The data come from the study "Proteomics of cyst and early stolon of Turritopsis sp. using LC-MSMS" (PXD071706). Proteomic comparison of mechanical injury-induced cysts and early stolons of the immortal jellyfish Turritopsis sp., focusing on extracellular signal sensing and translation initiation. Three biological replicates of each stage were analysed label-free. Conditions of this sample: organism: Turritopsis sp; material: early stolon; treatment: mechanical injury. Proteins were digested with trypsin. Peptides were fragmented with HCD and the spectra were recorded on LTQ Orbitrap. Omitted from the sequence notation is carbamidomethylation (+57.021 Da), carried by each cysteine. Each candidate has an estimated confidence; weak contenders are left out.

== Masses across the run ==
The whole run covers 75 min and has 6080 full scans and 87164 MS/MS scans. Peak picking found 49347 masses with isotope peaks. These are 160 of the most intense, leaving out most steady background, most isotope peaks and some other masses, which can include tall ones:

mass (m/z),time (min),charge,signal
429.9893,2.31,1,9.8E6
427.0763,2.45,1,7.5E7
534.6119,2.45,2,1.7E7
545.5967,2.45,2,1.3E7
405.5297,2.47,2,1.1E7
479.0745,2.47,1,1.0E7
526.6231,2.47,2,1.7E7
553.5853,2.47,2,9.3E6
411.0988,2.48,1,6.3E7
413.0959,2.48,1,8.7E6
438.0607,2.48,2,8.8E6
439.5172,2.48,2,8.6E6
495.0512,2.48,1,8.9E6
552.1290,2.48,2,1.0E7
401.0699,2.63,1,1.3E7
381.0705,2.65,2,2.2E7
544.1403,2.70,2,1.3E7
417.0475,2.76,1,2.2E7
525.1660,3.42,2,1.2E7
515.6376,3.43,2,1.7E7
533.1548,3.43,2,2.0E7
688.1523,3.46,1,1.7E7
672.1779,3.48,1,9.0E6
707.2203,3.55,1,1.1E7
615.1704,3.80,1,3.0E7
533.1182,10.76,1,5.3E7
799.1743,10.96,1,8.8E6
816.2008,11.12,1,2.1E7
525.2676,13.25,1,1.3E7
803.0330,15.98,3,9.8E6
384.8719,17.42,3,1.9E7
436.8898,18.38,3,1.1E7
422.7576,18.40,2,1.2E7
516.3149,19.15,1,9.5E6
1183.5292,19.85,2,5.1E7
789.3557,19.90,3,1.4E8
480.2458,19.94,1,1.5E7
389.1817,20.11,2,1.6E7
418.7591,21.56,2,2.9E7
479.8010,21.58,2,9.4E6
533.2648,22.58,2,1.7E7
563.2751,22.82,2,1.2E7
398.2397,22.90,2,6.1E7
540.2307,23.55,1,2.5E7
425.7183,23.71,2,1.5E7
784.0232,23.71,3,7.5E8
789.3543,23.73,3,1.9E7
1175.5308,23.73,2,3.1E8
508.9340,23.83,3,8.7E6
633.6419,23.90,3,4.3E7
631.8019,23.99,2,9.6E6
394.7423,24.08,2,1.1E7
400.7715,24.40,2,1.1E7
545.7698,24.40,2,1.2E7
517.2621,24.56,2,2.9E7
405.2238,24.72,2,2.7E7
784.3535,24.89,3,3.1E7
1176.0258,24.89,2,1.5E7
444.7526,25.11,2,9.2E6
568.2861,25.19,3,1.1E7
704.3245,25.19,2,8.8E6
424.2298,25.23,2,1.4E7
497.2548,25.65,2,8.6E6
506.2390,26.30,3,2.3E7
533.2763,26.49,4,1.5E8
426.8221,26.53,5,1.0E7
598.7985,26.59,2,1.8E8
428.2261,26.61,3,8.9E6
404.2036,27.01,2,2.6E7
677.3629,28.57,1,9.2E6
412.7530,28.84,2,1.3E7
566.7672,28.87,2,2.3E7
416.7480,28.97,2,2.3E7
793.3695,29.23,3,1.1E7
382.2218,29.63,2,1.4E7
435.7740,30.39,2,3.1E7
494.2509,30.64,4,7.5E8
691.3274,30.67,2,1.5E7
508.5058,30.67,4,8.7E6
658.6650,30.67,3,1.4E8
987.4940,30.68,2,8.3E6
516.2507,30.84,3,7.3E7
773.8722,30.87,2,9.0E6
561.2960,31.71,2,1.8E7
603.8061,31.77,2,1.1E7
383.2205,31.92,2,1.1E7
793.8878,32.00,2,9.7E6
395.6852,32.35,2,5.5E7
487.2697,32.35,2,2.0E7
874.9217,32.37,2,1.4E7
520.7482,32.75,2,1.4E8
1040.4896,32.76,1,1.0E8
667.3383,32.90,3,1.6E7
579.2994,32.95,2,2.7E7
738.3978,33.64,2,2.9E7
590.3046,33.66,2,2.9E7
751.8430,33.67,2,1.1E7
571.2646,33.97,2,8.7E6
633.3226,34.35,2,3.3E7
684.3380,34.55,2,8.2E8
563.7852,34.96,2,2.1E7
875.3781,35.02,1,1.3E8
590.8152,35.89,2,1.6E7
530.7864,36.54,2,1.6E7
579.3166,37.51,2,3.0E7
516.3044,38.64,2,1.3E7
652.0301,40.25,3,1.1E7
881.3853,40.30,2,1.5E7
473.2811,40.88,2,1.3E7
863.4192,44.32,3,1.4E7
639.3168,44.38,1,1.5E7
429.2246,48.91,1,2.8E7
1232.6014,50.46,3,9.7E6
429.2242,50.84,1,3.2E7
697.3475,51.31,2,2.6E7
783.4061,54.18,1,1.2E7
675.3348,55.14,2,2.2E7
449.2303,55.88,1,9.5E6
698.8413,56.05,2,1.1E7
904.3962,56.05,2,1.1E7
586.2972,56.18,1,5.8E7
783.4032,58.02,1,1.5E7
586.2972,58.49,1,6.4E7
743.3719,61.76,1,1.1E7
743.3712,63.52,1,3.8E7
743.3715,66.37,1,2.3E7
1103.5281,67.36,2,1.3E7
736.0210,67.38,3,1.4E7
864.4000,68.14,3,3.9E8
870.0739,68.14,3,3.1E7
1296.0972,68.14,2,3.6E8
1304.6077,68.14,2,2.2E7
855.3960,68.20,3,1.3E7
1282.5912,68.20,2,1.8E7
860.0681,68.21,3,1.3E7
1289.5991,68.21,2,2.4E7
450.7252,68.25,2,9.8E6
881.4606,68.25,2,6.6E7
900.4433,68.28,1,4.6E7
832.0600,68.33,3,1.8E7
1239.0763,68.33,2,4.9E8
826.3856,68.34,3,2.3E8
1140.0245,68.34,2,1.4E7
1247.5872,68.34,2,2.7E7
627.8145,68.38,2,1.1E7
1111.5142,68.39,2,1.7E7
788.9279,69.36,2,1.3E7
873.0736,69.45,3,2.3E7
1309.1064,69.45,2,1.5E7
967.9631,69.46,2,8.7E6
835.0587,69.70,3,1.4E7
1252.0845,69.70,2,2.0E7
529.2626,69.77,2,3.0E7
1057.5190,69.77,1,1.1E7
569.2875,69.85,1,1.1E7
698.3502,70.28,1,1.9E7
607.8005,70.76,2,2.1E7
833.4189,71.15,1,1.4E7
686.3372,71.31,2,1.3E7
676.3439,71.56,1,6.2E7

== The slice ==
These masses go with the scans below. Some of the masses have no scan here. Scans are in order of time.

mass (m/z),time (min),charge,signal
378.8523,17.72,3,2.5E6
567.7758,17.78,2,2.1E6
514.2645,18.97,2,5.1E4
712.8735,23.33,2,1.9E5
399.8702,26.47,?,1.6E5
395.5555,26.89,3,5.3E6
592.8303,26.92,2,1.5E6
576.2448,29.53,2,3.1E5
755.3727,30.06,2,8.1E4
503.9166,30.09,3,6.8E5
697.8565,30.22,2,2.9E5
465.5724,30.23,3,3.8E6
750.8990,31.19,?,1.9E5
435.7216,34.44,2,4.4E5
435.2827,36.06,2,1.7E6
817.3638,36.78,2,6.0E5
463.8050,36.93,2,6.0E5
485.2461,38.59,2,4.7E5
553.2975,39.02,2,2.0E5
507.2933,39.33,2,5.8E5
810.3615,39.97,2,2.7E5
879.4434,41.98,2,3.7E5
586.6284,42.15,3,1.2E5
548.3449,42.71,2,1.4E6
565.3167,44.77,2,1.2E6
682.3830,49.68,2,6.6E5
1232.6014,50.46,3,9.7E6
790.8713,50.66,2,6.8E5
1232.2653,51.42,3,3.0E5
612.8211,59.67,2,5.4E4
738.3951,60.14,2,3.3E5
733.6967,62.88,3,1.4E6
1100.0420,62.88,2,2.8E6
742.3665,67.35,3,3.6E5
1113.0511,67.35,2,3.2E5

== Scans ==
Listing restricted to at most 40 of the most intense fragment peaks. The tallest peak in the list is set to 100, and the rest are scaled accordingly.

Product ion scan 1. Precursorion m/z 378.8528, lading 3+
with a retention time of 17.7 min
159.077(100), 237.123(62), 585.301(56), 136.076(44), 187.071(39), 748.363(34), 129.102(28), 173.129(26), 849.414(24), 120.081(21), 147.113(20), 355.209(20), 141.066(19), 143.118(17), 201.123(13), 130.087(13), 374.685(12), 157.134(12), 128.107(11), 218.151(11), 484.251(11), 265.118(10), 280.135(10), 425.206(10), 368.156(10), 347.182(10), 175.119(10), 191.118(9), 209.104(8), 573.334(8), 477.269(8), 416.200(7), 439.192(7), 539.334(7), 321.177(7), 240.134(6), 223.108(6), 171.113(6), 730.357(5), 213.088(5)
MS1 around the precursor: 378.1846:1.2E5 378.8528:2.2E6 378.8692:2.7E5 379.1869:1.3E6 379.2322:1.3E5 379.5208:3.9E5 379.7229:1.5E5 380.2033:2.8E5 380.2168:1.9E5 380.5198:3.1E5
Match: DAVTYTEHAK
ID confidence: 99%
Fragment ions:
| m/z | ion |
|---|---|
| 129.102 | y1-H2O+ |
| 130.087 | y1-NH3+ |
| 136.076 | imm(Y) |
| 143.118 | int. AV-CO |
| 147.113 | y1+ |
| 159.077 | a2+ |
| 171.113 | int. AV |
| 187.071 | b2+ |
| 201.123 | y2-NH3+ |
| 209.104 | int. HA |
| 218.151 | y2+ |
| 237.123 | int. TY-CO |
| 265.118 | int. TY |
| 355.209 | y3+ |
| 368.156 | int. TEH |
| 374.685 | y6++ |
| 416.200 | y7-H2O++ |
| 425.206 | y7++ |
| 439.192 | int. TEHA |
| 484.251 | y4+ |
| 585.301 | y5+ |
| 730.357 | y6-H2O+ |
| 748.363 | y6+ |
| 849.414 | y7+ |

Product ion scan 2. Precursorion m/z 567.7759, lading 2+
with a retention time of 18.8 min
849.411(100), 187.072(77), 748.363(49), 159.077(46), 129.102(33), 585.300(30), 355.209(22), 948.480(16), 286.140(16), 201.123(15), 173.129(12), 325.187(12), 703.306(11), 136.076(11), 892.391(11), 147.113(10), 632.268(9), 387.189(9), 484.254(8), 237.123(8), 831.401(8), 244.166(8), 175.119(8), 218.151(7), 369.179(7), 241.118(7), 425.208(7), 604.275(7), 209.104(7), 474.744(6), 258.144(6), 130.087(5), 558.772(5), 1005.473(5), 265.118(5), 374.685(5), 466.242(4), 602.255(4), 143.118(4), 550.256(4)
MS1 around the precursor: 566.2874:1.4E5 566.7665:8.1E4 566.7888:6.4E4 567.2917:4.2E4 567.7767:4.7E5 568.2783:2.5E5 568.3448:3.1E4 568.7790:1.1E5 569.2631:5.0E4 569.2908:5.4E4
Same neutral mass as scan 1, in a different charge state. Recurring here: that scan's y2+, y3+, y4+, y5+, y6+, y6++, y7+ and y7++.
Match: DAVTYTEHAK
ID confidence: 99%
Fragment ions:
| m/z | ion |
|---|---|
| 129.102 | y1-H2O+ |
| 130.087 | y1-NH3+ |
| 136.076 | imm(Y) |
| 147.113 | y1+ |
| 159.077 | a2+ |
| 187.072 | b2+ |
| 201.123 | y2-NH3+ |
| 209.104 | int. HA |
| 218.151 | y2+ |
| 237.123 | int. TY-CO |
| 258.144 | a3+ |
| 265.118 | int. TY |
| 286.140 | b3+ |
| 355.209 | y3+ |
| 369.179 | b4-H2O+ |
| 374.685 | y6++ |
| 387.189 | b4+ |
| 425.208 | y7++ |
| 466.242 | y4-H2O+ |
| 474.744 | y8++ |
| 484.254 | y4+ |
| 550.256 | b5+ |
| 558.772 | prec-H2O++ |
| 585.300 | y5+ |
| 748.363 | y6+ |
| 831.401 | y7-H2O+ |
| 849.411 | y7+ |
| 948.480 | y8+ |

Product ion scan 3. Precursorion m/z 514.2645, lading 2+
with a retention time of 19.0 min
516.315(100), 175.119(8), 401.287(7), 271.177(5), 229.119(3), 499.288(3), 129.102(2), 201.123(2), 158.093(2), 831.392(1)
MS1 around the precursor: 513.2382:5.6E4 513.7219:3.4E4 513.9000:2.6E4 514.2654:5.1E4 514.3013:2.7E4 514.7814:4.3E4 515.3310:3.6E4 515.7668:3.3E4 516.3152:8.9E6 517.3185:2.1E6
Match: GQYYDLLR
ID confidence: 75%
Fragment ions:
| m/z | ion |
|---|---|
| 158.093 | a2+ |
| 175.119 | y1+ |
| 201.123 | int. DL-CO |
| 229.119 | int. DL |
| 271.177 | y2-NH3+ |
| 401.287 | y3+ |
| 499.288 | y4-NH3+ |
| 516.315 | y4+ |

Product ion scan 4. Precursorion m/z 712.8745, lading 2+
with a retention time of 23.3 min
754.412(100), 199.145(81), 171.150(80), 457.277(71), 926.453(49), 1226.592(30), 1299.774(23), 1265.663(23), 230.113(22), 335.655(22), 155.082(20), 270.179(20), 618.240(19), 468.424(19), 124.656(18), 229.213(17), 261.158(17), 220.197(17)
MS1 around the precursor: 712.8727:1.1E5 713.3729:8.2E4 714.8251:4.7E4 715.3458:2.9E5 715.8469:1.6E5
Match: VVATQGDPEAPVNK
ID confidence: 90%
Fragment ions:
| m/z | ion |
|---|---|
| 171.150 | a2+ |
| 199.145 | b2+ |
| 230.113 | int. TQ |
| 261.158 | y2+ |
| 270.179 | b3+ |
| 457.277 | y4+ |
| 754.412 | y7+ |
| 926.453 | y9+ |
| 1226.592 | y12+ |

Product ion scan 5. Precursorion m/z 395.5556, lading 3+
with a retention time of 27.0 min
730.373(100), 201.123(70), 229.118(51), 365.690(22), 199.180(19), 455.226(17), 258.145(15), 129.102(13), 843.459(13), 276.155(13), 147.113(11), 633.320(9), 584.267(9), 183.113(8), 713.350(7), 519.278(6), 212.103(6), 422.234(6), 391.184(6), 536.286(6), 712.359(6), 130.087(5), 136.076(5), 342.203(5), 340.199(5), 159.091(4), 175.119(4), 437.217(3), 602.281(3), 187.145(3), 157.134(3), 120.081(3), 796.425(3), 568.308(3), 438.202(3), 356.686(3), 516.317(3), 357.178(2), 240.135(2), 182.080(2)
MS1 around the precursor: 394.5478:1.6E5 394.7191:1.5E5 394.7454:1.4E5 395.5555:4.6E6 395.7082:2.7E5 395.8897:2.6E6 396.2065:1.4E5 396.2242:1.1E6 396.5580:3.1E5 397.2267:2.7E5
Match: IDIIPNKDEK
ID confidence: 99%
Fragment ions:
| m/z | ion |
|---|---|
| 129.102 | y1-H2O+ |
| 130.087 | y1-NH3+ |
| 147.113 | y1+ |
| 201.123 | a2+ |
| 212.103 | int. PN |
| 229.118 | b2+ |
| 258.145 | y2-H2O+ |
| 276.155 | y2+ |
| 340.199 | int. PNK |
| 342.203 | b3+ |
| 356.686 | y6-H2O++ |
| 357.178 | y6-NH3++ |
| 365.690 | y6++ |
| 391.184 | y3+ |
| 422.234 | y7++ |
| 455.226 | int. PNKD |
| 519.278 | y4+ |
| 536.286 | y9++ |
| 584.267 | int. PNKDE |
| 633.320 | y5+ |
| 712.359 | y6-H2O+ |
| 713.350 | y6-NH3+ |
| 730.373 | y6+ |
| 843.459 | y7+ |

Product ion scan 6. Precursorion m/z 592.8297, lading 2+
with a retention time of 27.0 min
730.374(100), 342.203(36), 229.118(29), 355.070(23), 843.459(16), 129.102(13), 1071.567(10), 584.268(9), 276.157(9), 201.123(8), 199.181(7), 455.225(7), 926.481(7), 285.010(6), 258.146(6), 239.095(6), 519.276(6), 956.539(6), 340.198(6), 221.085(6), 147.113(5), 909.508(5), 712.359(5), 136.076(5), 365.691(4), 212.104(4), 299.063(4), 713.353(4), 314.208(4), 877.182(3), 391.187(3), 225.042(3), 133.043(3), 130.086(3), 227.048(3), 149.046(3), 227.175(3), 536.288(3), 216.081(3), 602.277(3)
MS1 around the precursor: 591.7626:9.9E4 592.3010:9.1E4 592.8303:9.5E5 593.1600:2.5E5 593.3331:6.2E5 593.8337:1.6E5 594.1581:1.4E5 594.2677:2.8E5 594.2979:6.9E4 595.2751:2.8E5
Same neutral mass as scan 5, at another charge and at about the same time. Shared peaks include that scan's y1+, y2+, y3+, y4+, y6+, y6++, y7+ and y9++.
Match: IDIIPNKDEK
ID confidence: 99%
Fragment ions:
| m/z | ion |
|---|---|
| 129.102 | y1-H2O+ |
| 130.086 | y1-NH3+ |
| 147.113 | y1+ |
| 199.181 | int. II-CO |
| 201.123 | a2+ |
| 212.104 | int. PN |
| 227.175 | int. II |
| 229.118 | b2+ |
| 258.146 | y2-H2O+ |
| 276.157 | y2+ |
| 314.208 | a3+ |
| 340.198 | int. PNK |
| 342.203 | b3+ |
| 365.691 | y6++ |
| 391.187 | y3+ |
| 455.225 | int. PNKD |
| 519.276 | y4+ |
| 536.288 | y9++ |
| 584.268 | int. PNKDE |
| 712.359 | y6-H2O+ |
| 713.353 | y6-NH3+ |
| 730.374 | y6+ |
| 843.459 | y7+ |
| 909.508 | b8+ |
| 956.539 | y8+ |
| 1071.567 | y9+ |

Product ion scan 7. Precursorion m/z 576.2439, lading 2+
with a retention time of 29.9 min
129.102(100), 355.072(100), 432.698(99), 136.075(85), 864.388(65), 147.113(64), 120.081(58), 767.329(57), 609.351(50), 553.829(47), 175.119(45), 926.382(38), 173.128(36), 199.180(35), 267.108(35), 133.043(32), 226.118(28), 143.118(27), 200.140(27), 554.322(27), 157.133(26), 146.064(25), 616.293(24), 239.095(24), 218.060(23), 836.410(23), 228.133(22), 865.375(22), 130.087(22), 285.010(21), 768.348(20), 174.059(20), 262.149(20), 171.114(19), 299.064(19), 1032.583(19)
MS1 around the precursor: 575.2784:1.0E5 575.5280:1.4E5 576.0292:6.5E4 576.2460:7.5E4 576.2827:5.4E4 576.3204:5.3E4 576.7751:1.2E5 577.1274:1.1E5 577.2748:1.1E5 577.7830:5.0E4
Match: no confident match

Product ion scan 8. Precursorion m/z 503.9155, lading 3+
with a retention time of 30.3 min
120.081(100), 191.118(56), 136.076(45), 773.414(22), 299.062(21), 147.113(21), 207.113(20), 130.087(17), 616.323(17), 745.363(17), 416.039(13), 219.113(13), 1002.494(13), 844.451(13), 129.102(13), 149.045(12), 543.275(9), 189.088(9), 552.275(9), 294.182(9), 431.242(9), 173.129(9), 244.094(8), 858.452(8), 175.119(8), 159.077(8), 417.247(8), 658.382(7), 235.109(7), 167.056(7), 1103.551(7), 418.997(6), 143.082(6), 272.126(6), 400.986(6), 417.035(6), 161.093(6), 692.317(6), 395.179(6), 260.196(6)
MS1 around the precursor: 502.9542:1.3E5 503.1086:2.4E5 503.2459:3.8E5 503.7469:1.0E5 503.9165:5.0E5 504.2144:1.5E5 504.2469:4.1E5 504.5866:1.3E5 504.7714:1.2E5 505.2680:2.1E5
Match: AFSTTGSLEGQHFK
ID confidence: 99%
Fragment ions:
| m/z | ion |
|---|---|
| 120.081 | imm(F) |
| 129.102 | y1-H2O+ |
| 130.087 | y1-NH3+ |
| 147.113 | y1+ |
| 159.077 | int. TG |
| 161.093 | int. ST-CO |
| 189.088 | int. ST |
| 191.118 | a2+ |
| 207.113 | int. FS-CO |
| 219.113 | b2+ |
| 235.109 | int. FS |
| 294.182 | y2+ |
| 431.242 | y3+ |
| 543.275 | y10-H2O++ |
| 552.275 | y10++ |
| 616.323 | y5+ |
| 745.363 | y6+ |
| 858.452 | y7+ |
| 1002.494 | y9+ |
| 1103.551 | y10+ |

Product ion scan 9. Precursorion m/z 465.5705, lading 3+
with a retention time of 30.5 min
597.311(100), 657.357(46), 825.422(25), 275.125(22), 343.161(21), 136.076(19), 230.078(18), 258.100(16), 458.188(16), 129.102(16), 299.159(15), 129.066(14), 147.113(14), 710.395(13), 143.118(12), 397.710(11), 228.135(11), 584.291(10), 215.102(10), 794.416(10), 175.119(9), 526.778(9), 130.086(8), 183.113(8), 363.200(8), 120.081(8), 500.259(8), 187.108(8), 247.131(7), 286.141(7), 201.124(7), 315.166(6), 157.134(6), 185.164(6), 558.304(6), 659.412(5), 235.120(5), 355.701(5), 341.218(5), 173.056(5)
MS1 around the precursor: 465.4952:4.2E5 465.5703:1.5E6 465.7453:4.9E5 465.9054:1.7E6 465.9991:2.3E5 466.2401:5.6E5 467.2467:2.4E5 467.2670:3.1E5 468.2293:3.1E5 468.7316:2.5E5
Match: GAVDGGLDIPHSTR
ID confidence: 99%
Fragment ions:
| m/z | ion |
|---|---|
| 129.066 | b2+ |
| 173.056 | int. DG |
| 175.119 | y1+ |
| 187.108 | int. VD-CO |
| 215.102 | int. VD |
| 228.135 | b3+ |
| 230.078 | int. DGG |
| 235.120 | int. PH |
| 286.141 | int. AVD |
| 299.159 | y5++ |
| 315.166 | a4+ |
| 343.161 | b4+ |
| 355.701 | y6++ |
| 363.200 | y3+ |
| 500.259 | y4+ |
| 526.778 | y10++ |
| 584.291 | y11++ |
| 597.311 | y5+ |
| 710.395 | y6+ |
| 825.422 | y7+ |

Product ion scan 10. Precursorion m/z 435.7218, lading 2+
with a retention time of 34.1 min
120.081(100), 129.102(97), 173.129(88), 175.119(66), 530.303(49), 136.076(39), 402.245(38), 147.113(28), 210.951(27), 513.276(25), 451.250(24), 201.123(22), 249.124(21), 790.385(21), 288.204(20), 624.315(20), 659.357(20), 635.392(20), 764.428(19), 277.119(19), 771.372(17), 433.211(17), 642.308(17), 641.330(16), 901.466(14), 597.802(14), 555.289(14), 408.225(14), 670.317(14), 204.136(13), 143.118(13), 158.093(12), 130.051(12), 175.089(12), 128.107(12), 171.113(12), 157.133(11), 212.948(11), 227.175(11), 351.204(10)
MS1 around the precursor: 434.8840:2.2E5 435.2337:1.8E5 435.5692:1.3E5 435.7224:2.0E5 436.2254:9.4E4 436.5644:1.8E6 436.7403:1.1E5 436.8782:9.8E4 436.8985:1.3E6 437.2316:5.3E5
Match: VTDFGFGK
ID confidence: 99%
Fragment ions:
| m/z | ion |
|---|---|
| 120.081 | imm(F) |
| 129.102 | y1-H2O+ |
| 147.113 | y1+ |
| 173.129 | a2+ |
| 201.123 | b2+ |
| 204.136 | y2+ |
| 351.204 | y3+ |
| 408.225 | y4+ |
| 555.289 | y5+ |
| 670.317 | y6+ |
| 771.372 | y7+ |

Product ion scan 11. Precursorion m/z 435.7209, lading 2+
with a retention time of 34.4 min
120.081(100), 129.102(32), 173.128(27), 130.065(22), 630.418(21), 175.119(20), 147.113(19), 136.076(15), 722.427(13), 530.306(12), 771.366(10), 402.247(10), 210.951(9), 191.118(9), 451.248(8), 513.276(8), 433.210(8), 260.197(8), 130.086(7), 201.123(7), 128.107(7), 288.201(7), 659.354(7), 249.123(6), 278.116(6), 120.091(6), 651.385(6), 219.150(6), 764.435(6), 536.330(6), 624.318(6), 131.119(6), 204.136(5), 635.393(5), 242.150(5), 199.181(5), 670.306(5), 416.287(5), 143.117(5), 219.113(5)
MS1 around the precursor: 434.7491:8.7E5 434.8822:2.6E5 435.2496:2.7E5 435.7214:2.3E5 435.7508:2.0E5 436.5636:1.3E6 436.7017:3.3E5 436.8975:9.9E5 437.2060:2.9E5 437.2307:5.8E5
The same precursor as scan 10 and at about the same time. Recurring here: that scan's b2+, y1+, y2+ and y7+.
Match: VTDFGFGK
ID confidence: 95%
Fragment ions:
| m/z | ion |
|---|---|
| 120.081 | imm(F) |
| 129.102 | y1-H2O+ |
| 130.086 | y1-NH3+ |
| 147.113 | y1+ |
| 173.128 | a2+ |
| 201.123 | b2+ |
| 204.136 | y2+ |
| 771.366 | y7+ |

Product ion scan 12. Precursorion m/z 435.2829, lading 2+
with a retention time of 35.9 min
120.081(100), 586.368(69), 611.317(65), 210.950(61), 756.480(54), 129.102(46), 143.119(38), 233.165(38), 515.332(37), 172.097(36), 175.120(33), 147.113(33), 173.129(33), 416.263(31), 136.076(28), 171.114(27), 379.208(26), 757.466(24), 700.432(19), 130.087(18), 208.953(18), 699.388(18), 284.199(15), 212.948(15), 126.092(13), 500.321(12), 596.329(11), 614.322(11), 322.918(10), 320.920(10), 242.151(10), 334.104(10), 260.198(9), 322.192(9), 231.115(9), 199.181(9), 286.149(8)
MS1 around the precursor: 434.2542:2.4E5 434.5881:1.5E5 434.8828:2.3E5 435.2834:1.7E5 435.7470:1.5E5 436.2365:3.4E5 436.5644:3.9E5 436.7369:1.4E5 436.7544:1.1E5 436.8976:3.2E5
Match: IGLAVIQR
ID confidence: 98%
Fragment ions:
| m/z | ion |
|---|---|
| 143.119 | a2+ |
| 171.114 | b2+ |
| 175.120 | y1+ |
| 242.151 | int. GLA |
| 284.199 | b3+ |
| 286.149 | y2-NH3+ |
| 416.263 | y3+ |
| 515.332 | y4+ |
| 586.368 | y5+ |
| 756.480 | y7+ |

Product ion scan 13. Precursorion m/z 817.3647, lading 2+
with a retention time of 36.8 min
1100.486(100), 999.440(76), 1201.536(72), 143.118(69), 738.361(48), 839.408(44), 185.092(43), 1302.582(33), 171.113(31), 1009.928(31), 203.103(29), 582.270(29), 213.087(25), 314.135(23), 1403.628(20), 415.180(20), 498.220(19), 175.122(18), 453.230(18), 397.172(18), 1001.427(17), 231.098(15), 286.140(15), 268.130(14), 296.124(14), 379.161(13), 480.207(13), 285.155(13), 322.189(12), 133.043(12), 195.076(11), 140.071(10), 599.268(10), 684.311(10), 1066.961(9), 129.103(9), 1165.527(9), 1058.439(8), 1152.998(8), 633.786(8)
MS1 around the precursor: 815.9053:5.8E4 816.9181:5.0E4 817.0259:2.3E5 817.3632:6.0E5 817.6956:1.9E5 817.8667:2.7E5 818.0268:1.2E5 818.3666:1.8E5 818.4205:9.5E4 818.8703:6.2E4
Match: unknown

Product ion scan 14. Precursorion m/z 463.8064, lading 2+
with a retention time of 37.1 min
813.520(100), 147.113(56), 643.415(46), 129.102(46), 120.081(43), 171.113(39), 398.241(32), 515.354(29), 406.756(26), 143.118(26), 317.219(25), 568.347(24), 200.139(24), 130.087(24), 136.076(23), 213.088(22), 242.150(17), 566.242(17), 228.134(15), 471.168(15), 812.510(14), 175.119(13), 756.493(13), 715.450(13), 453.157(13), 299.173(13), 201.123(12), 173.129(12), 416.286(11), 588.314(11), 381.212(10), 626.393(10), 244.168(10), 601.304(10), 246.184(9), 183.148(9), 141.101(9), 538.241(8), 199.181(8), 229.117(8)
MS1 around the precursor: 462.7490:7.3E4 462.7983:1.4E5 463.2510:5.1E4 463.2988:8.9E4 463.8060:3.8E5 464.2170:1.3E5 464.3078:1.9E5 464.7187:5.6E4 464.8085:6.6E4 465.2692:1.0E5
Match: IGLQVVAVK
ID confidence: 99%
Fragment ions:
| m/z | ion |
|---|---|
| 129.102 | y1-H2O+ |
| 130.087 | y1-NH3+ |
| 143.118 | a2+ |
| 147.113 | y1+ |
| 171.113 | b2+ |
| 200.139 | int. QV-CO |
| 228.134 | int. QV |
| 242.150 | int. LQ |
| 246.184 | y2+ |
| 299.173 | int. GLQ |
| 317.219 | y3+ |
| 398.241 | int. GLQV |
| 416.286 | y4+ |
| 515.354 | y5+ |
| 643.415 | y6+ |
| 756.493 | y7+ |
| 813.520 | y8+ |

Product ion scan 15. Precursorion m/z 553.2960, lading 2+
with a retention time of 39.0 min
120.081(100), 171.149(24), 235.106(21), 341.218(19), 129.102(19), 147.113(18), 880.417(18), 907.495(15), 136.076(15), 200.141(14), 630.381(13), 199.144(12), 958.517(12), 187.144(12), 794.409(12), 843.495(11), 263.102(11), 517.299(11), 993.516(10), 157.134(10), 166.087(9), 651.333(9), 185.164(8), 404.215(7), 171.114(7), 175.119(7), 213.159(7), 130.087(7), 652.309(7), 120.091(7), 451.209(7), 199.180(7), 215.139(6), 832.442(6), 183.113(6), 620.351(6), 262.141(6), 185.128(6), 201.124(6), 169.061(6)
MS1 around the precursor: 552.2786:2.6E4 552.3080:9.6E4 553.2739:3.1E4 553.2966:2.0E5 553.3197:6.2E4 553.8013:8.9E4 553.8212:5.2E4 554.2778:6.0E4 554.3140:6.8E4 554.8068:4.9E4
Match: FDVINLAADK
ID confidence: 90%
Fragment ions:
| m/z | ion |
|---|---|
| 120.081 | imm(F) |
| 129.102 | y1-H2O+ |
| 130.087 | y1-NH3+ |
| 147.113 | y1+ |
| 235.106 | a2+ |
| 262.141 | y2+ |
| 263.102 | b2+ |
| 341.218 | int. INL |
| 404.215 | y4+ |
| 517.299 | y5+ |
| 843.495 | y8+ |
| 958.517 | y9+ |

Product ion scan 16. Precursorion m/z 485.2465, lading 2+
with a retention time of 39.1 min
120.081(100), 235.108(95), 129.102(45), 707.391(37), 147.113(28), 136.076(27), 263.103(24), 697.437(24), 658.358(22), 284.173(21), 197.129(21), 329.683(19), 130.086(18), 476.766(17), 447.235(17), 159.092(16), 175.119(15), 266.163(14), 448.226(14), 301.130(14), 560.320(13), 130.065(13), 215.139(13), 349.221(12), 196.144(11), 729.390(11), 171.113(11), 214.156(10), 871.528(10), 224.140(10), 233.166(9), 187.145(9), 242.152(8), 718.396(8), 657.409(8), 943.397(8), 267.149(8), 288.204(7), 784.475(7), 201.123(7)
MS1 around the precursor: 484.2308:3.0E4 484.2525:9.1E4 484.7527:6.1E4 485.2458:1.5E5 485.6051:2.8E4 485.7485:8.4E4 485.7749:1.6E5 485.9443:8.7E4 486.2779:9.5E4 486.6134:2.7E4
Match: DFFLYHK
ID confidence: 98%
Fragment ions:
| m/z | ion |
|---|---|
| 120.081 | imm(F) |
| 129.102 | y1-H2O+ |
| 130.086 | y1-NH3+ |
| 136.076 | imm(Y) |
| 147.113 | y1+ |
| 235.108 | a2+ |
| 263.103 | b2+ |
| 266.163 | y2-H2O+ |
| 267.149 | y2-NH3+ |
| 284.173 | y2+ |
| 301.130 | int. YH |
| 447.235 | y3+ |
| 560.320 | y4+ |
| 707.391 | y5+ |

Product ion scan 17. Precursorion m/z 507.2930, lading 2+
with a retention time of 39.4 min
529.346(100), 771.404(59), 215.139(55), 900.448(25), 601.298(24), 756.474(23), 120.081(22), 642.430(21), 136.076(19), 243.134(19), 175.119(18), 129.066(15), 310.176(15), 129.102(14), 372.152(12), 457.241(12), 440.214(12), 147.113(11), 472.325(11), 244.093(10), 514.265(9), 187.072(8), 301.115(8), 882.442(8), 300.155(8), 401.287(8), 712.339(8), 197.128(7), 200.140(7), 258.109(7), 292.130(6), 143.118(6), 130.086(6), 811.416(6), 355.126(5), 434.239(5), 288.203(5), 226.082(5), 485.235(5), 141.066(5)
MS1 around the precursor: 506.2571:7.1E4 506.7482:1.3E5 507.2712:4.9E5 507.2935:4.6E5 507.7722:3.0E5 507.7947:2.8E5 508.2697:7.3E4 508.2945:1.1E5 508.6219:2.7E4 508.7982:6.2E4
Match: unknown

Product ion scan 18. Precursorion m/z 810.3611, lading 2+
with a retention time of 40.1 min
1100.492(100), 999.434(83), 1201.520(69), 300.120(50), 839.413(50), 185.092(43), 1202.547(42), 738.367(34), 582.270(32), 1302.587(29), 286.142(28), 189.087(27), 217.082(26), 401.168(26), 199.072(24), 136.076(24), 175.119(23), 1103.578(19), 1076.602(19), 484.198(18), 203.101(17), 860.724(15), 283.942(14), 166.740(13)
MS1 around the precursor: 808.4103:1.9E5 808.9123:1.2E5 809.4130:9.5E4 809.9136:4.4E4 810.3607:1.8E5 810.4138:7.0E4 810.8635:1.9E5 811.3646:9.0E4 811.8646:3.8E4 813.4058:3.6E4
Match: DTTTTTCTGVEMFR
ID confidence: 99%
Fragment ions:
| m/z | ion |
|---|---|
| 175.119 | y1+ |
| 189.087 | a2+ |
| 199.072 | b2-H2O+ |
| 217.082 | b2+ |
| 286.142 | int. GVE |
| 300.120 | b3-H2O+ |
| 401.168 | b4-H2O+ |
| 582.270 | y4+ |
| 738.367 | y6+ |
| 839.413 | y7+ |
| 999.434 | y8+ |
| 1100.492 | y9+ |
| 1201.520 | y10+ |
| 1302.587 | y11+ |

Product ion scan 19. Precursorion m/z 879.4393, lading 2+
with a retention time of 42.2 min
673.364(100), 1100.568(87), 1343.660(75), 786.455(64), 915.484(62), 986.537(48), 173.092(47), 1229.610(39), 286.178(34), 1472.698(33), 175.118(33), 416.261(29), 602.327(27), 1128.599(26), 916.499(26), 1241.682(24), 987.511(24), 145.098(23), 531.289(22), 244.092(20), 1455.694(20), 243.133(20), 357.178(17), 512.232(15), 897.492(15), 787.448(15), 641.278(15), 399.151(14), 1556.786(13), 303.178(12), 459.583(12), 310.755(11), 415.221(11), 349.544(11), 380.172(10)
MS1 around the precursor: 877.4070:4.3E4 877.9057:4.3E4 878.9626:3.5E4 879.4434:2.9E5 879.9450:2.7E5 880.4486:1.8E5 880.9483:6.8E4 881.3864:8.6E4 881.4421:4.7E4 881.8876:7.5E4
Match: TALENENAEIAADLQR
ID confidence: 99%
Fragment ions:
| m/z | ion |
|---|---|
| 145.098 | a2+ |
| 173.092 | b2+ |
| 175.118 | y1+ |
| 243.133 | int. LE |
| 244.092 | int. EN |
| 286.178 | b3+ |
| 303.178 | y2+ |
| 357.178 | int. LEN |
| 415.221 | b4+ |
| 416.261 | y3+ |
| 512.232 | b5-NH3+ |
| 531.289 | y4+ |
| 602.327 | y5+ |
| 641.278 | b6-NH3+ |
| 673.364 | y6+ |
| 786.455 | y7+ |
| 897.492 | y8-H2O+ |
| 915.484 | y8+ |
| 986.537 | y9+ |
| 1100.568 | y10+ |
| 1229.610 | y11+ |
| 1343.660 | y12+ |
| 1455.694 | b14+ |
| 1472.698 | y13+ |

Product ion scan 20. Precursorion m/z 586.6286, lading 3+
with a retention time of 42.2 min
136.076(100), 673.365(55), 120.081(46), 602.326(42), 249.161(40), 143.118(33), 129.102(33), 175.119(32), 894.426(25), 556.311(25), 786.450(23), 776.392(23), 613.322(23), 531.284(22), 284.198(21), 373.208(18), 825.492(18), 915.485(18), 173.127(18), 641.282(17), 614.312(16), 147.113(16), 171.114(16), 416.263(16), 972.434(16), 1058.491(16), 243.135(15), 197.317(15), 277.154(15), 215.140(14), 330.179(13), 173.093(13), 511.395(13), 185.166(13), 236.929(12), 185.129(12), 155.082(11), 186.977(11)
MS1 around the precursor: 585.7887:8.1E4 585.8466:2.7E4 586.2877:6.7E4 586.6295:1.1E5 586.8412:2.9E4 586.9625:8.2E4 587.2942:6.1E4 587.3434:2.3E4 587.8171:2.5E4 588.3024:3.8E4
The same neutral mass as scan 19, at another charge and at about the same time. Shared peaks include that scan's b2+, y1+, y3+, y4+, y5+, y6+, y7+ and y8+.
Match: TALENENAEIAADLQR
ID confidence: 99%
Fragment ions:
| m/z | ion |
|---|---|
| 155.082 | b2-H2O+ |
| 173.093 | b2+ |
| 175.119 | y1+ |
| 416.263 | y3+ |
| 531.284 | y4+ |
| 602.326 | y5+ |
| 641.282 | b6-NH3+ |
| 673.365 | y6+ |
| 786.450 | y7+ |
| 915.485 | y8+ |
| 972.434 | b9+ |

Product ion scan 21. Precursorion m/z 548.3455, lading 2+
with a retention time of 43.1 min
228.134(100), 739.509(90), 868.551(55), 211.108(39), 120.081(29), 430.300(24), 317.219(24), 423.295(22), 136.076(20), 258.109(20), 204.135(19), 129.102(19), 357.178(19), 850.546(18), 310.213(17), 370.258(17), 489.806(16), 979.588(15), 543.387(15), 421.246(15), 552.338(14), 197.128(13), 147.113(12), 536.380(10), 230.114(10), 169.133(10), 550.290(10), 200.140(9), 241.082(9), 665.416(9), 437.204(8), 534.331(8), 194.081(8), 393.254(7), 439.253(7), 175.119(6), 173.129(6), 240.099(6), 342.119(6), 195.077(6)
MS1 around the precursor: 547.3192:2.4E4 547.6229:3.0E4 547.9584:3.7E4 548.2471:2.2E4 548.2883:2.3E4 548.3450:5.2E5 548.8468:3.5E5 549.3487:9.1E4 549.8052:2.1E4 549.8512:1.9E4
Match: VQEPVLLLGK
ID confidence: 99%
Fragment ions:
| m/z | ion |
|---|---|
| 129.102 | y1-H2O+ |
| 147.113 | y1+ |
| 169.133 | int. PV-CO |
| 197.128 | int. PV |
| 200.140 | a2+ |
| 204.135 | y2+ |
| 211.108 | b2-NH3+ |
| 228.134 | b2+ |
| 230.114 | int. QE-CO |
| 240.099 | int. QE-H2O |
| 258.109 | int. QE |
| 310.213 | int. PVL |
| 317.219 | y3+ |
| 357.178 | b3+ |
| 370.258 | y7++ |
| 423.295 | int. PVLL |
| 430.300 | y4+ |
| 437.204 | b4-NH3+ |
| 439.253 | int. EPVL |
| 489.806 | y9-H2O++ |
| 536.380 | int. PVLLL |
| 543.387 | y5+ |
| 739.509 | y7+ |
| 850.546 | y8-H2O+ |
| 868.551 | y8+ |
| 979.588 | y9-NH3+ |

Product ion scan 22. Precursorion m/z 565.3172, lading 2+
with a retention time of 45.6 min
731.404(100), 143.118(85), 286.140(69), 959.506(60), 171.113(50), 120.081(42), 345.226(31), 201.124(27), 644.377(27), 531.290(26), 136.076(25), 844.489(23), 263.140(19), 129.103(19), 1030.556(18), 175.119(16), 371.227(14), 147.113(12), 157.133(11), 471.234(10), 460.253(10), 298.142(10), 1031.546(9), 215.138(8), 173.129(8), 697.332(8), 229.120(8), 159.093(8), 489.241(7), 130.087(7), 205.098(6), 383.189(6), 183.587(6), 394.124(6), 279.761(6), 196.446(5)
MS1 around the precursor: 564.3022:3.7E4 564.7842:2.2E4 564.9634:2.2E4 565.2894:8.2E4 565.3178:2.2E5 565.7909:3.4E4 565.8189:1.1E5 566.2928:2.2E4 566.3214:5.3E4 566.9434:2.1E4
Match: VADISLADLGR
ID confidence: 99%
Fragment ions:
| m/z | ion |
|---|---|
| 143.118 | a2+ |
| 171.113 | b2+ |
| 173.129 | int. IS-CO |
| 175.119 | y1+ |
| 201.124 | int. IS |
| 229.120 | int. DI |
| 286.140 | b3+ |
| 345.226 | y3+ |
| 460.253 | y4+ |
| 531.290 | y5+ |
| 644.377 | y6+ |
| 731.404 | y7+ |
| 844.489 | y8+ |
| 959.506 | y9+ |
| 1030.556 | y10+ |

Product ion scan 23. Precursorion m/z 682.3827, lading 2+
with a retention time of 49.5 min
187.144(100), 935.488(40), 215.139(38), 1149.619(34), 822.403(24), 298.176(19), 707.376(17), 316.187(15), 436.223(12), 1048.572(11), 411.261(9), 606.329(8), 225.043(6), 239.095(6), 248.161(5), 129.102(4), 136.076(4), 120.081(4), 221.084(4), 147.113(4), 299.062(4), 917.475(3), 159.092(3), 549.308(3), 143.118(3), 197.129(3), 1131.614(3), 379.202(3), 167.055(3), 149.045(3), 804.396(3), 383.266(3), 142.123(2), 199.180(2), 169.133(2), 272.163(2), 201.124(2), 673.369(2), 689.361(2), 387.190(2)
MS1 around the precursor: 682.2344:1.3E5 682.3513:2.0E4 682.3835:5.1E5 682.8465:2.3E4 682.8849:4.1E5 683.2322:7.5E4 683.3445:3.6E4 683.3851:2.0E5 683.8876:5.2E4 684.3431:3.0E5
Match: not identified

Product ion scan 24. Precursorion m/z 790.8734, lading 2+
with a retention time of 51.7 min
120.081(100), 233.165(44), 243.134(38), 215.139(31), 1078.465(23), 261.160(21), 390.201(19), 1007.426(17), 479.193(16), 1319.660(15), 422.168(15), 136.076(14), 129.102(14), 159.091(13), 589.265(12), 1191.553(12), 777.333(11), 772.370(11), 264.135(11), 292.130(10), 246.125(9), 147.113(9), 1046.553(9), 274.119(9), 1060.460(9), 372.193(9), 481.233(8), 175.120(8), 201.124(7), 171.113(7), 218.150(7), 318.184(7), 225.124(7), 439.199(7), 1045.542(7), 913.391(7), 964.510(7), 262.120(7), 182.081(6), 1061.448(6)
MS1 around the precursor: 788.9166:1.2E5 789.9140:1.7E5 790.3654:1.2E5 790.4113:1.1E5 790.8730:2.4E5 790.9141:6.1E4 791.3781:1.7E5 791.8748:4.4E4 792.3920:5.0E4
Match: ELFIATEGMHTGQF
ID confidence: 90%
Fragment ions:
| m/z | ion |
|---|---|
| 120.081 | imm(F) |
| 215.139 | a2+ |
| 225.124 | b2-H2O+ |
| 233.165 | int. LF-CO |
| 243.134 | b2+ |
| 261.160 | int. LF |
| 372.193 | b3-H2O+ |
| 390.201 | b3+ |
| 589.265 | y5+ |
| 777.333 | y7+ |
| 1007.426 | y9+ |
| 1060.460 | y10-H2O+ |
| 1061.448 | y10-NH3+ |
| 1078.465 | y10+ |
| 1191.553 | y11+ |

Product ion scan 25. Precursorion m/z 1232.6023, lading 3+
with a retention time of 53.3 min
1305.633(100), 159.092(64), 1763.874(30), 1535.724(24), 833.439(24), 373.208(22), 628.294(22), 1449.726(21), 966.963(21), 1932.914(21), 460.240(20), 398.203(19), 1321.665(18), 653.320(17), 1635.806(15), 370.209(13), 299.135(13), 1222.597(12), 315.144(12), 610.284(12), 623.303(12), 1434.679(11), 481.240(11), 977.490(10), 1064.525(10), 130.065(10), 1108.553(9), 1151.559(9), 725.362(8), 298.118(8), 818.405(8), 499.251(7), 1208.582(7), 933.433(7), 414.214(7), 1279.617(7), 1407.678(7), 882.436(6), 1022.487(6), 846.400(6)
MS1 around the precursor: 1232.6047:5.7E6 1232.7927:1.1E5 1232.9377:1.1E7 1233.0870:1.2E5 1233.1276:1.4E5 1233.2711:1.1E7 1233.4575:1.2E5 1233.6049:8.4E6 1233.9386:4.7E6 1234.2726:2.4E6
Match: ESANVGGKSTSFKGVDDLDFFIGDAAIDRPTYATK picked at isotope +3
ID confidence: 30%
Runners-up: ESAN(deam)VGGKSTSFKGVDDLDFFIGDAAIDRPTYATK picked at isotope +2 (prob. 10%)
Fragment ions under the best match:
| m/z | ion |
|---|---|
| 725.362 | b15++ |
| 1279.617 | b25++ |
| 1321.665 | y12+ |
| 1449.726 | b15+ |

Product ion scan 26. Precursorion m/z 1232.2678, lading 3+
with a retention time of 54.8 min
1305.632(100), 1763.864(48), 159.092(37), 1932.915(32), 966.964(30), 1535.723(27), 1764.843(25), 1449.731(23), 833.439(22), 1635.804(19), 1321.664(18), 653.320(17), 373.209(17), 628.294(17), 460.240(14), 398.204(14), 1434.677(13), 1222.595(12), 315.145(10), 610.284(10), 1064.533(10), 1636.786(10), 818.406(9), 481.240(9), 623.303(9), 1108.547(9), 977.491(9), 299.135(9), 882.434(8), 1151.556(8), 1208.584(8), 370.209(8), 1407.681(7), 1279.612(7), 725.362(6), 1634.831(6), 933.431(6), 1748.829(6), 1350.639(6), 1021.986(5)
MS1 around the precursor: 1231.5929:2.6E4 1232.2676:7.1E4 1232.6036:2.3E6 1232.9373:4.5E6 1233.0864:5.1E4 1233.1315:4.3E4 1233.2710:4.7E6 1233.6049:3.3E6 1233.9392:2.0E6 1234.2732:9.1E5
Match: ESANVGGKSTSFKGVDDLDFFIGDAAIDRPTYATK picked at isotope +2
ID confidence: 35%
Runners-up: ESAN(deam)VGGKSTSFKGVDDLDFFIGDAAIDRPTYATK picked at isotope +1 (prob. 10%)
Fragment ions under the best match:
| m/z | ion |
|---|---|
| 725.362 | b15++ |
| 1279.612 | b25++ |
| 1321.664 | y12+ |
| 1350.639 | b14+ |
| 1449.731 | b15+ |
| 1764.843 | b34-H2O++ |

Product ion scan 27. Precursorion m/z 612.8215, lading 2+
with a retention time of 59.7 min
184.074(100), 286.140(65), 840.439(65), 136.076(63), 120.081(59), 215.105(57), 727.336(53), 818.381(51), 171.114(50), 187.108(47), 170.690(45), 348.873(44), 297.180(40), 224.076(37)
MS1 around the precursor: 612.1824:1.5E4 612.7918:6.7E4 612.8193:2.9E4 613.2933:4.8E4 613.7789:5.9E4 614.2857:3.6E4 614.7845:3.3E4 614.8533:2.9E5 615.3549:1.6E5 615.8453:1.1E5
Match: IGDVHGGSANGLK
ID confidence: 75%
Fragment ions:
| m/z | ion |
|---|---|
| 171.114 | b2+ |
| 286.140 | b3+ |
| 840.439 | y9+ |

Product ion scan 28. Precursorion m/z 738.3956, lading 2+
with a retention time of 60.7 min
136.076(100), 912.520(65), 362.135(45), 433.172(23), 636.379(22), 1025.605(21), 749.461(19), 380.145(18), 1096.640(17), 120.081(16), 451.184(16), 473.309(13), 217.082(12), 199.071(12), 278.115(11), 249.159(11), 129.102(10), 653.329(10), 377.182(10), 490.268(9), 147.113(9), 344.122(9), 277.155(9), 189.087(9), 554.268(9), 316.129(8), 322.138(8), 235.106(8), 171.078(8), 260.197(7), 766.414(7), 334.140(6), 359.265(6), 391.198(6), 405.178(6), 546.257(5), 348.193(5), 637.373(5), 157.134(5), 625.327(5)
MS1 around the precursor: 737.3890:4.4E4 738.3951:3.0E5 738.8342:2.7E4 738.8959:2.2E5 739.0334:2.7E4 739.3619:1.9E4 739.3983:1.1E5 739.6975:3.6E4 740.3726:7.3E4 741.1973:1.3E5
Match: ESYAIYIYNVLK
ID confidence: 99%
Fragment ions:
| m/z | ion |
|---|---|
| 129.102 | y1-H2O+ |
| 136.076 | imm(Y) |
| 147.113 | y1+ |
| 189.087 | a2+ |
| 199.071 | b2-H2O+ |
| 217.082 | b2+ |
| 235.106 | int. YA |
| 249.159 | int. IY-CO |
| 260.197 | y2+ |
| 277.155 | int. IY |
| 278.115 | int. YN |
| 322.138 | int. SYA |
| 348.193 | int. YAI |
| 359.265 | y3+ |
| 362.135 | b3-H2O+ |
| 377.182 | int. YNV |
| 380.145 | b3+ |
| 391.198 | int. IYN |
| 433.172 | b4-H2O+ |
| 451.184 | b4+ |
| 473.309 | y4+ |
| 490.268 | int. IYNV |
| 546.257 | b5-H2O+ |
| 636.379 | y5+ |
| 749.461 | y6+ |
| 912.520 | y7+ |
| 1025.605 | y8+ |
| 1096.640 | y9+ |

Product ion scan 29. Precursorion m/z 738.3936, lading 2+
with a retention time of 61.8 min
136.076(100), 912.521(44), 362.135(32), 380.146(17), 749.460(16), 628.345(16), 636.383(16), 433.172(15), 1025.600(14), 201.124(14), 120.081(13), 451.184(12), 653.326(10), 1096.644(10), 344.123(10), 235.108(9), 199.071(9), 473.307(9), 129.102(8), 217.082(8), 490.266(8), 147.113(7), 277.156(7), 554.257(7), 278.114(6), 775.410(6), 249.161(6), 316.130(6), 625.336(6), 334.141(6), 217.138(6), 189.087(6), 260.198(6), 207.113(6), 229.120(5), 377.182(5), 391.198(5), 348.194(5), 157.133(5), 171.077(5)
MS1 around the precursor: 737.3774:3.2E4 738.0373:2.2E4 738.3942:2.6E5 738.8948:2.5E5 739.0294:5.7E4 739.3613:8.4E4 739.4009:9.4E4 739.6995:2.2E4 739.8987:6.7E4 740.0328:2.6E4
Same precursor as scan 28. Shared peaks include scan 28's b4+, y1+, y2+, y4+, y6+, y7+, y8+ and y9+.
Match: ESYAIYIYNVLK
ID confidence: 99%
Fragment ions:
| m/z | ion |
|---|---|
| 129.102 | y1-H2O+ |
| 136.076 | imm(Y) |
| 147.113 | y1+ |
| 189.087 | a2+ |
| 199.071 | b2-H2O+ |
| 207.113 | int. YA-CO |
| 217.082 | b2+ |
| 235.108 | int. YA |
| 249.161 | int. IY-CO |
| 260.198 | y2+ |
| 277.156 | int. IY |
| 278.114 | int. YN |
| 348.194 | int. YAI |
| 362.135 | b3-H2O+ |
| 377.182 | int. YNV |
| 380.146 | b3+ |
| 391.198 | int. IYN |
| 433.172 | b4-H2O+ |
| 451.184 | b4+ |
| 473.307 | y4+ |
| 490.266 | int. IYNV |
| 749.460 | y6+ |
| 912.521 | y7+ |
| 1025.600 | y8+ |
| 1096.644 | y9+ |

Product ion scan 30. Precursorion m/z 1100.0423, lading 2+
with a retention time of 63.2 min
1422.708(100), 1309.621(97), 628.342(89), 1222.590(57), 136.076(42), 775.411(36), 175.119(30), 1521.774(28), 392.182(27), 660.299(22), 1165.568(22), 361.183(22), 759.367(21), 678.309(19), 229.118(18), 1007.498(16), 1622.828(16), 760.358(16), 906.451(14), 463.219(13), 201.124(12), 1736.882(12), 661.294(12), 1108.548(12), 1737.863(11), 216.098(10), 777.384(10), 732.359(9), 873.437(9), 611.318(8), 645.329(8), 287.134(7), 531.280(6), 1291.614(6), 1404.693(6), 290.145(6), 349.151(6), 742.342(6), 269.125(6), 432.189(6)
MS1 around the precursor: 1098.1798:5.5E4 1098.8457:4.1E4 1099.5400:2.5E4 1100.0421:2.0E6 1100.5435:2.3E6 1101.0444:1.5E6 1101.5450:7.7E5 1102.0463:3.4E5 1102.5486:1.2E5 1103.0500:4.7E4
Match: DLYANTVLSGGTTMFPGIADR
ID confidence: 99%
Fragment ions:
| m/z | ion |
|---|---|
| 136.076 | imm(Y) |
| 175.119 | y1+ |
| 201.124 | a2+ |
| 216.098 | int. NT |
| 229.118 | b2+ |
| 269.125 | int. ANT-H2O |
| 287.134 | int. ANT |
| 290.145 | y2+ |
| 349.151 | int. YAN |
| 361.183 | y3+ |
| 392.182 | b3+ |
| 463.219 | b4+ |
| 611.318 | y6-NH3+ |
| 628.342 | y6+ |
| 660.299 | b6-H2O+ |
| 678.309 | b6+ |
| 759.367 | b7-H2O+ |
| 760.358 | b7-NH3+ |
| 775.411 | y7+ |
| 777.384 | b7+ |
| 873.437 | b8-NH3+ |
| 906.451 | y8+ |
| 1007.498 | y9+ |
| 1108.548 | y10+ |
| 1165.568 | y11+ |
| 1222.590 | y12+ |
| 1291.614 | y13-H2O+ |
| 1309.621 | y13+ |
| 1404.693 | y14-H2O+ |
| 1422.708 | y14+ |
| 1521.774 | y15+ |
| 1622.828 | y16+ |

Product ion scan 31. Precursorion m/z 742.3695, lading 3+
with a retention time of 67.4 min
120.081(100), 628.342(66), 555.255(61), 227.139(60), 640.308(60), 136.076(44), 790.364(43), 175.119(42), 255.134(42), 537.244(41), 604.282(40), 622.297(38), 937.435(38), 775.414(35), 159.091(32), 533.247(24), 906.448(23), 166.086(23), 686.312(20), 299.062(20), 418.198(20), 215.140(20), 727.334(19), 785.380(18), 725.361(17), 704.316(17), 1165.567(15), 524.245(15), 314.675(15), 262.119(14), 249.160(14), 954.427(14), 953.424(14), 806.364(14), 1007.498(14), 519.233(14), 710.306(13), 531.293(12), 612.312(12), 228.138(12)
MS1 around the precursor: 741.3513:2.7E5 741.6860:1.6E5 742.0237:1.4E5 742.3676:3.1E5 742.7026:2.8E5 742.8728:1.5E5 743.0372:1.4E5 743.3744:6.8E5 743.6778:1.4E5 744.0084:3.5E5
Compared with scan 30, this peptide measures about 26.02 Da heavier. The peaks in common include scan 30's y1+, y6+, y7+, y8+, y9+ and y11+. Shifted by that mass: scan 30's b2+ to 255.134, b3+ to 418.198.
Match: (+26)-DLYANTVLSGGTTMFPGIADR
ID confidence: 80%
Fragment ions:
| m/z | ion |
|---|---|
| 120.081 | imm(F) |
| 136.076 | imm(Y) |
| 175.119 | y1+ |
| 227.139 | a2+ |
| 255.134 | b2+ |
| 314.675 | y6++ |
| 418.198 | b3+ |
| 531.293 | y5+ |
| 628.342 | y6+ |
| 686.312 | b6-H2O+ |
| 775.414 | y7+ |
| 785.380 | b7-H2O+ |
| 906.448 | y8+ |
| 1007.498 | y9+ |
| 1165.567 | y11+ |

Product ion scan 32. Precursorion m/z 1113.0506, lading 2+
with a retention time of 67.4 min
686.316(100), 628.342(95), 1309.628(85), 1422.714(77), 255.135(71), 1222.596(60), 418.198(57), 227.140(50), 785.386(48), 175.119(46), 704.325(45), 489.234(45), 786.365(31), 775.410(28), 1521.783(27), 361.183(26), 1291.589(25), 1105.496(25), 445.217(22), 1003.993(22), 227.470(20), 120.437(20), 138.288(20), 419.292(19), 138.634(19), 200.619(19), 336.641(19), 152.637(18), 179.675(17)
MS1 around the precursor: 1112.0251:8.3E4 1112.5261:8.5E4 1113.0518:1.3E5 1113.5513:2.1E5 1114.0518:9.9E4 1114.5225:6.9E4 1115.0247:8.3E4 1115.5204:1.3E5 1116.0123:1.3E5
Against scan 30, the neutral mass is about 26.02 Da heavier. Recurring here: scan 30's y1+, y3+, y6+, y7+, y12+, y13+, y14+ and y15+. Shifted by that mass: scan 30's b2+ to 255.135, b3+ to 418.198, b4+ to 489.234, b6+ to 704.325.
Match: (+26)-DLYANTVLSGGTTMFPGIADR
ID confidence: 90%
Fragment ions:
| m/z | ion |
|---|---|
| 175.119 | y1+ |
| 227.140 | a2+ |
| 255.135 | b2+ |
| 361.183 | y3+ |
| 418.198 | b3+ |
| 489.234 | b4+ |
| 628.342 | y6+ |
| 686.316 | b6-H2O+ |
| 704.325 | b6+ |
| 775.410 | y7+ |
| 785.386 | b7-H2O+ |
| 786.365 | b7-NH3+ |
| 1222.596 | y12+ |
| 1309.628 | y13+ |
| 1422.714 | y14+ |
| 1521.783 | y15+ |

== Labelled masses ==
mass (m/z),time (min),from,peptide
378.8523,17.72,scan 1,DAVTYTEHAK
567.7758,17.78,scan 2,DAVTYTEHAK
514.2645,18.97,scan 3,GQYYDLLR (uncertain)
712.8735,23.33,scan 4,VVATQGDPEAPVNK
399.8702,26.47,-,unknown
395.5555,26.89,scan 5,IDIIPNKDEK
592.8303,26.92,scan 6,IDIIPNKDEK
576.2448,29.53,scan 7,unknown
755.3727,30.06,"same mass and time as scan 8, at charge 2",AFSTTGSLEGQHFK
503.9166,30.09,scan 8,AFSTTGSLEGQHFK
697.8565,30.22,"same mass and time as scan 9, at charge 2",GAVDGGLDIPHSTR
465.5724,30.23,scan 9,GAVDGGLDIPHSTR
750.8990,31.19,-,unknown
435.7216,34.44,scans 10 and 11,VTDFGFGK
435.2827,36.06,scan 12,IGLAVIQR
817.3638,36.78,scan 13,unknown
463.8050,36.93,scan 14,IGLQVVAVK
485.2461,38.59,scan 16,DFFLYHK
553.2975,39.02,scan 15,FDVINLAADK
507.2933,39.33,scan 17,unknown
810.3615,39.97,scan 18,DTTTTTCTGVEMFR
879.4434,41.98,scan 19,TALENENAEIAADLQR
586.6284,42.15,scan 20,TALENENAEIAADLQR
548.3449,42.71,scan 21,VQEPVLLLGK
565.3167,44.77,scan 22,VADISLADLGR
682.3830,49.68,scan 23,unknown
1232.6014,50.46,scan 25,ESANVGGKSTSFKGVDDLDFFIGDAAIDRPTYATK picked at isotope +3 (only a guess)
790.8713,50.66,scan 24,ELFIATEGMHTGQF
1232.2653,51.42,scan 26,ESANVGGKSTSFKGVDDLDFFIGDAAIDRPTYATK picked at isotope +2 (only a guess)
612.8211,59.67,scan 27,IGDVHGGSANGLK (uncertain)
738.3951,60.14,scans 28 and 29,ESYAIYIYNVLK
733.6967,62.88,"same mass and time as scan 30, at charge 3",DLYANTVLSGGTTMFPGIADR
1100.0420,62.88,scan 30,DLYANTVLSGGTTMFPGIADR
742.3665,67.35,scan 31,(+26)-DLYANTVLSGGTTMFPGIADR (uncertain)
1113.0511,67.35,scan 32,(+26)-DLYANTVLSGGTTMFPGIADR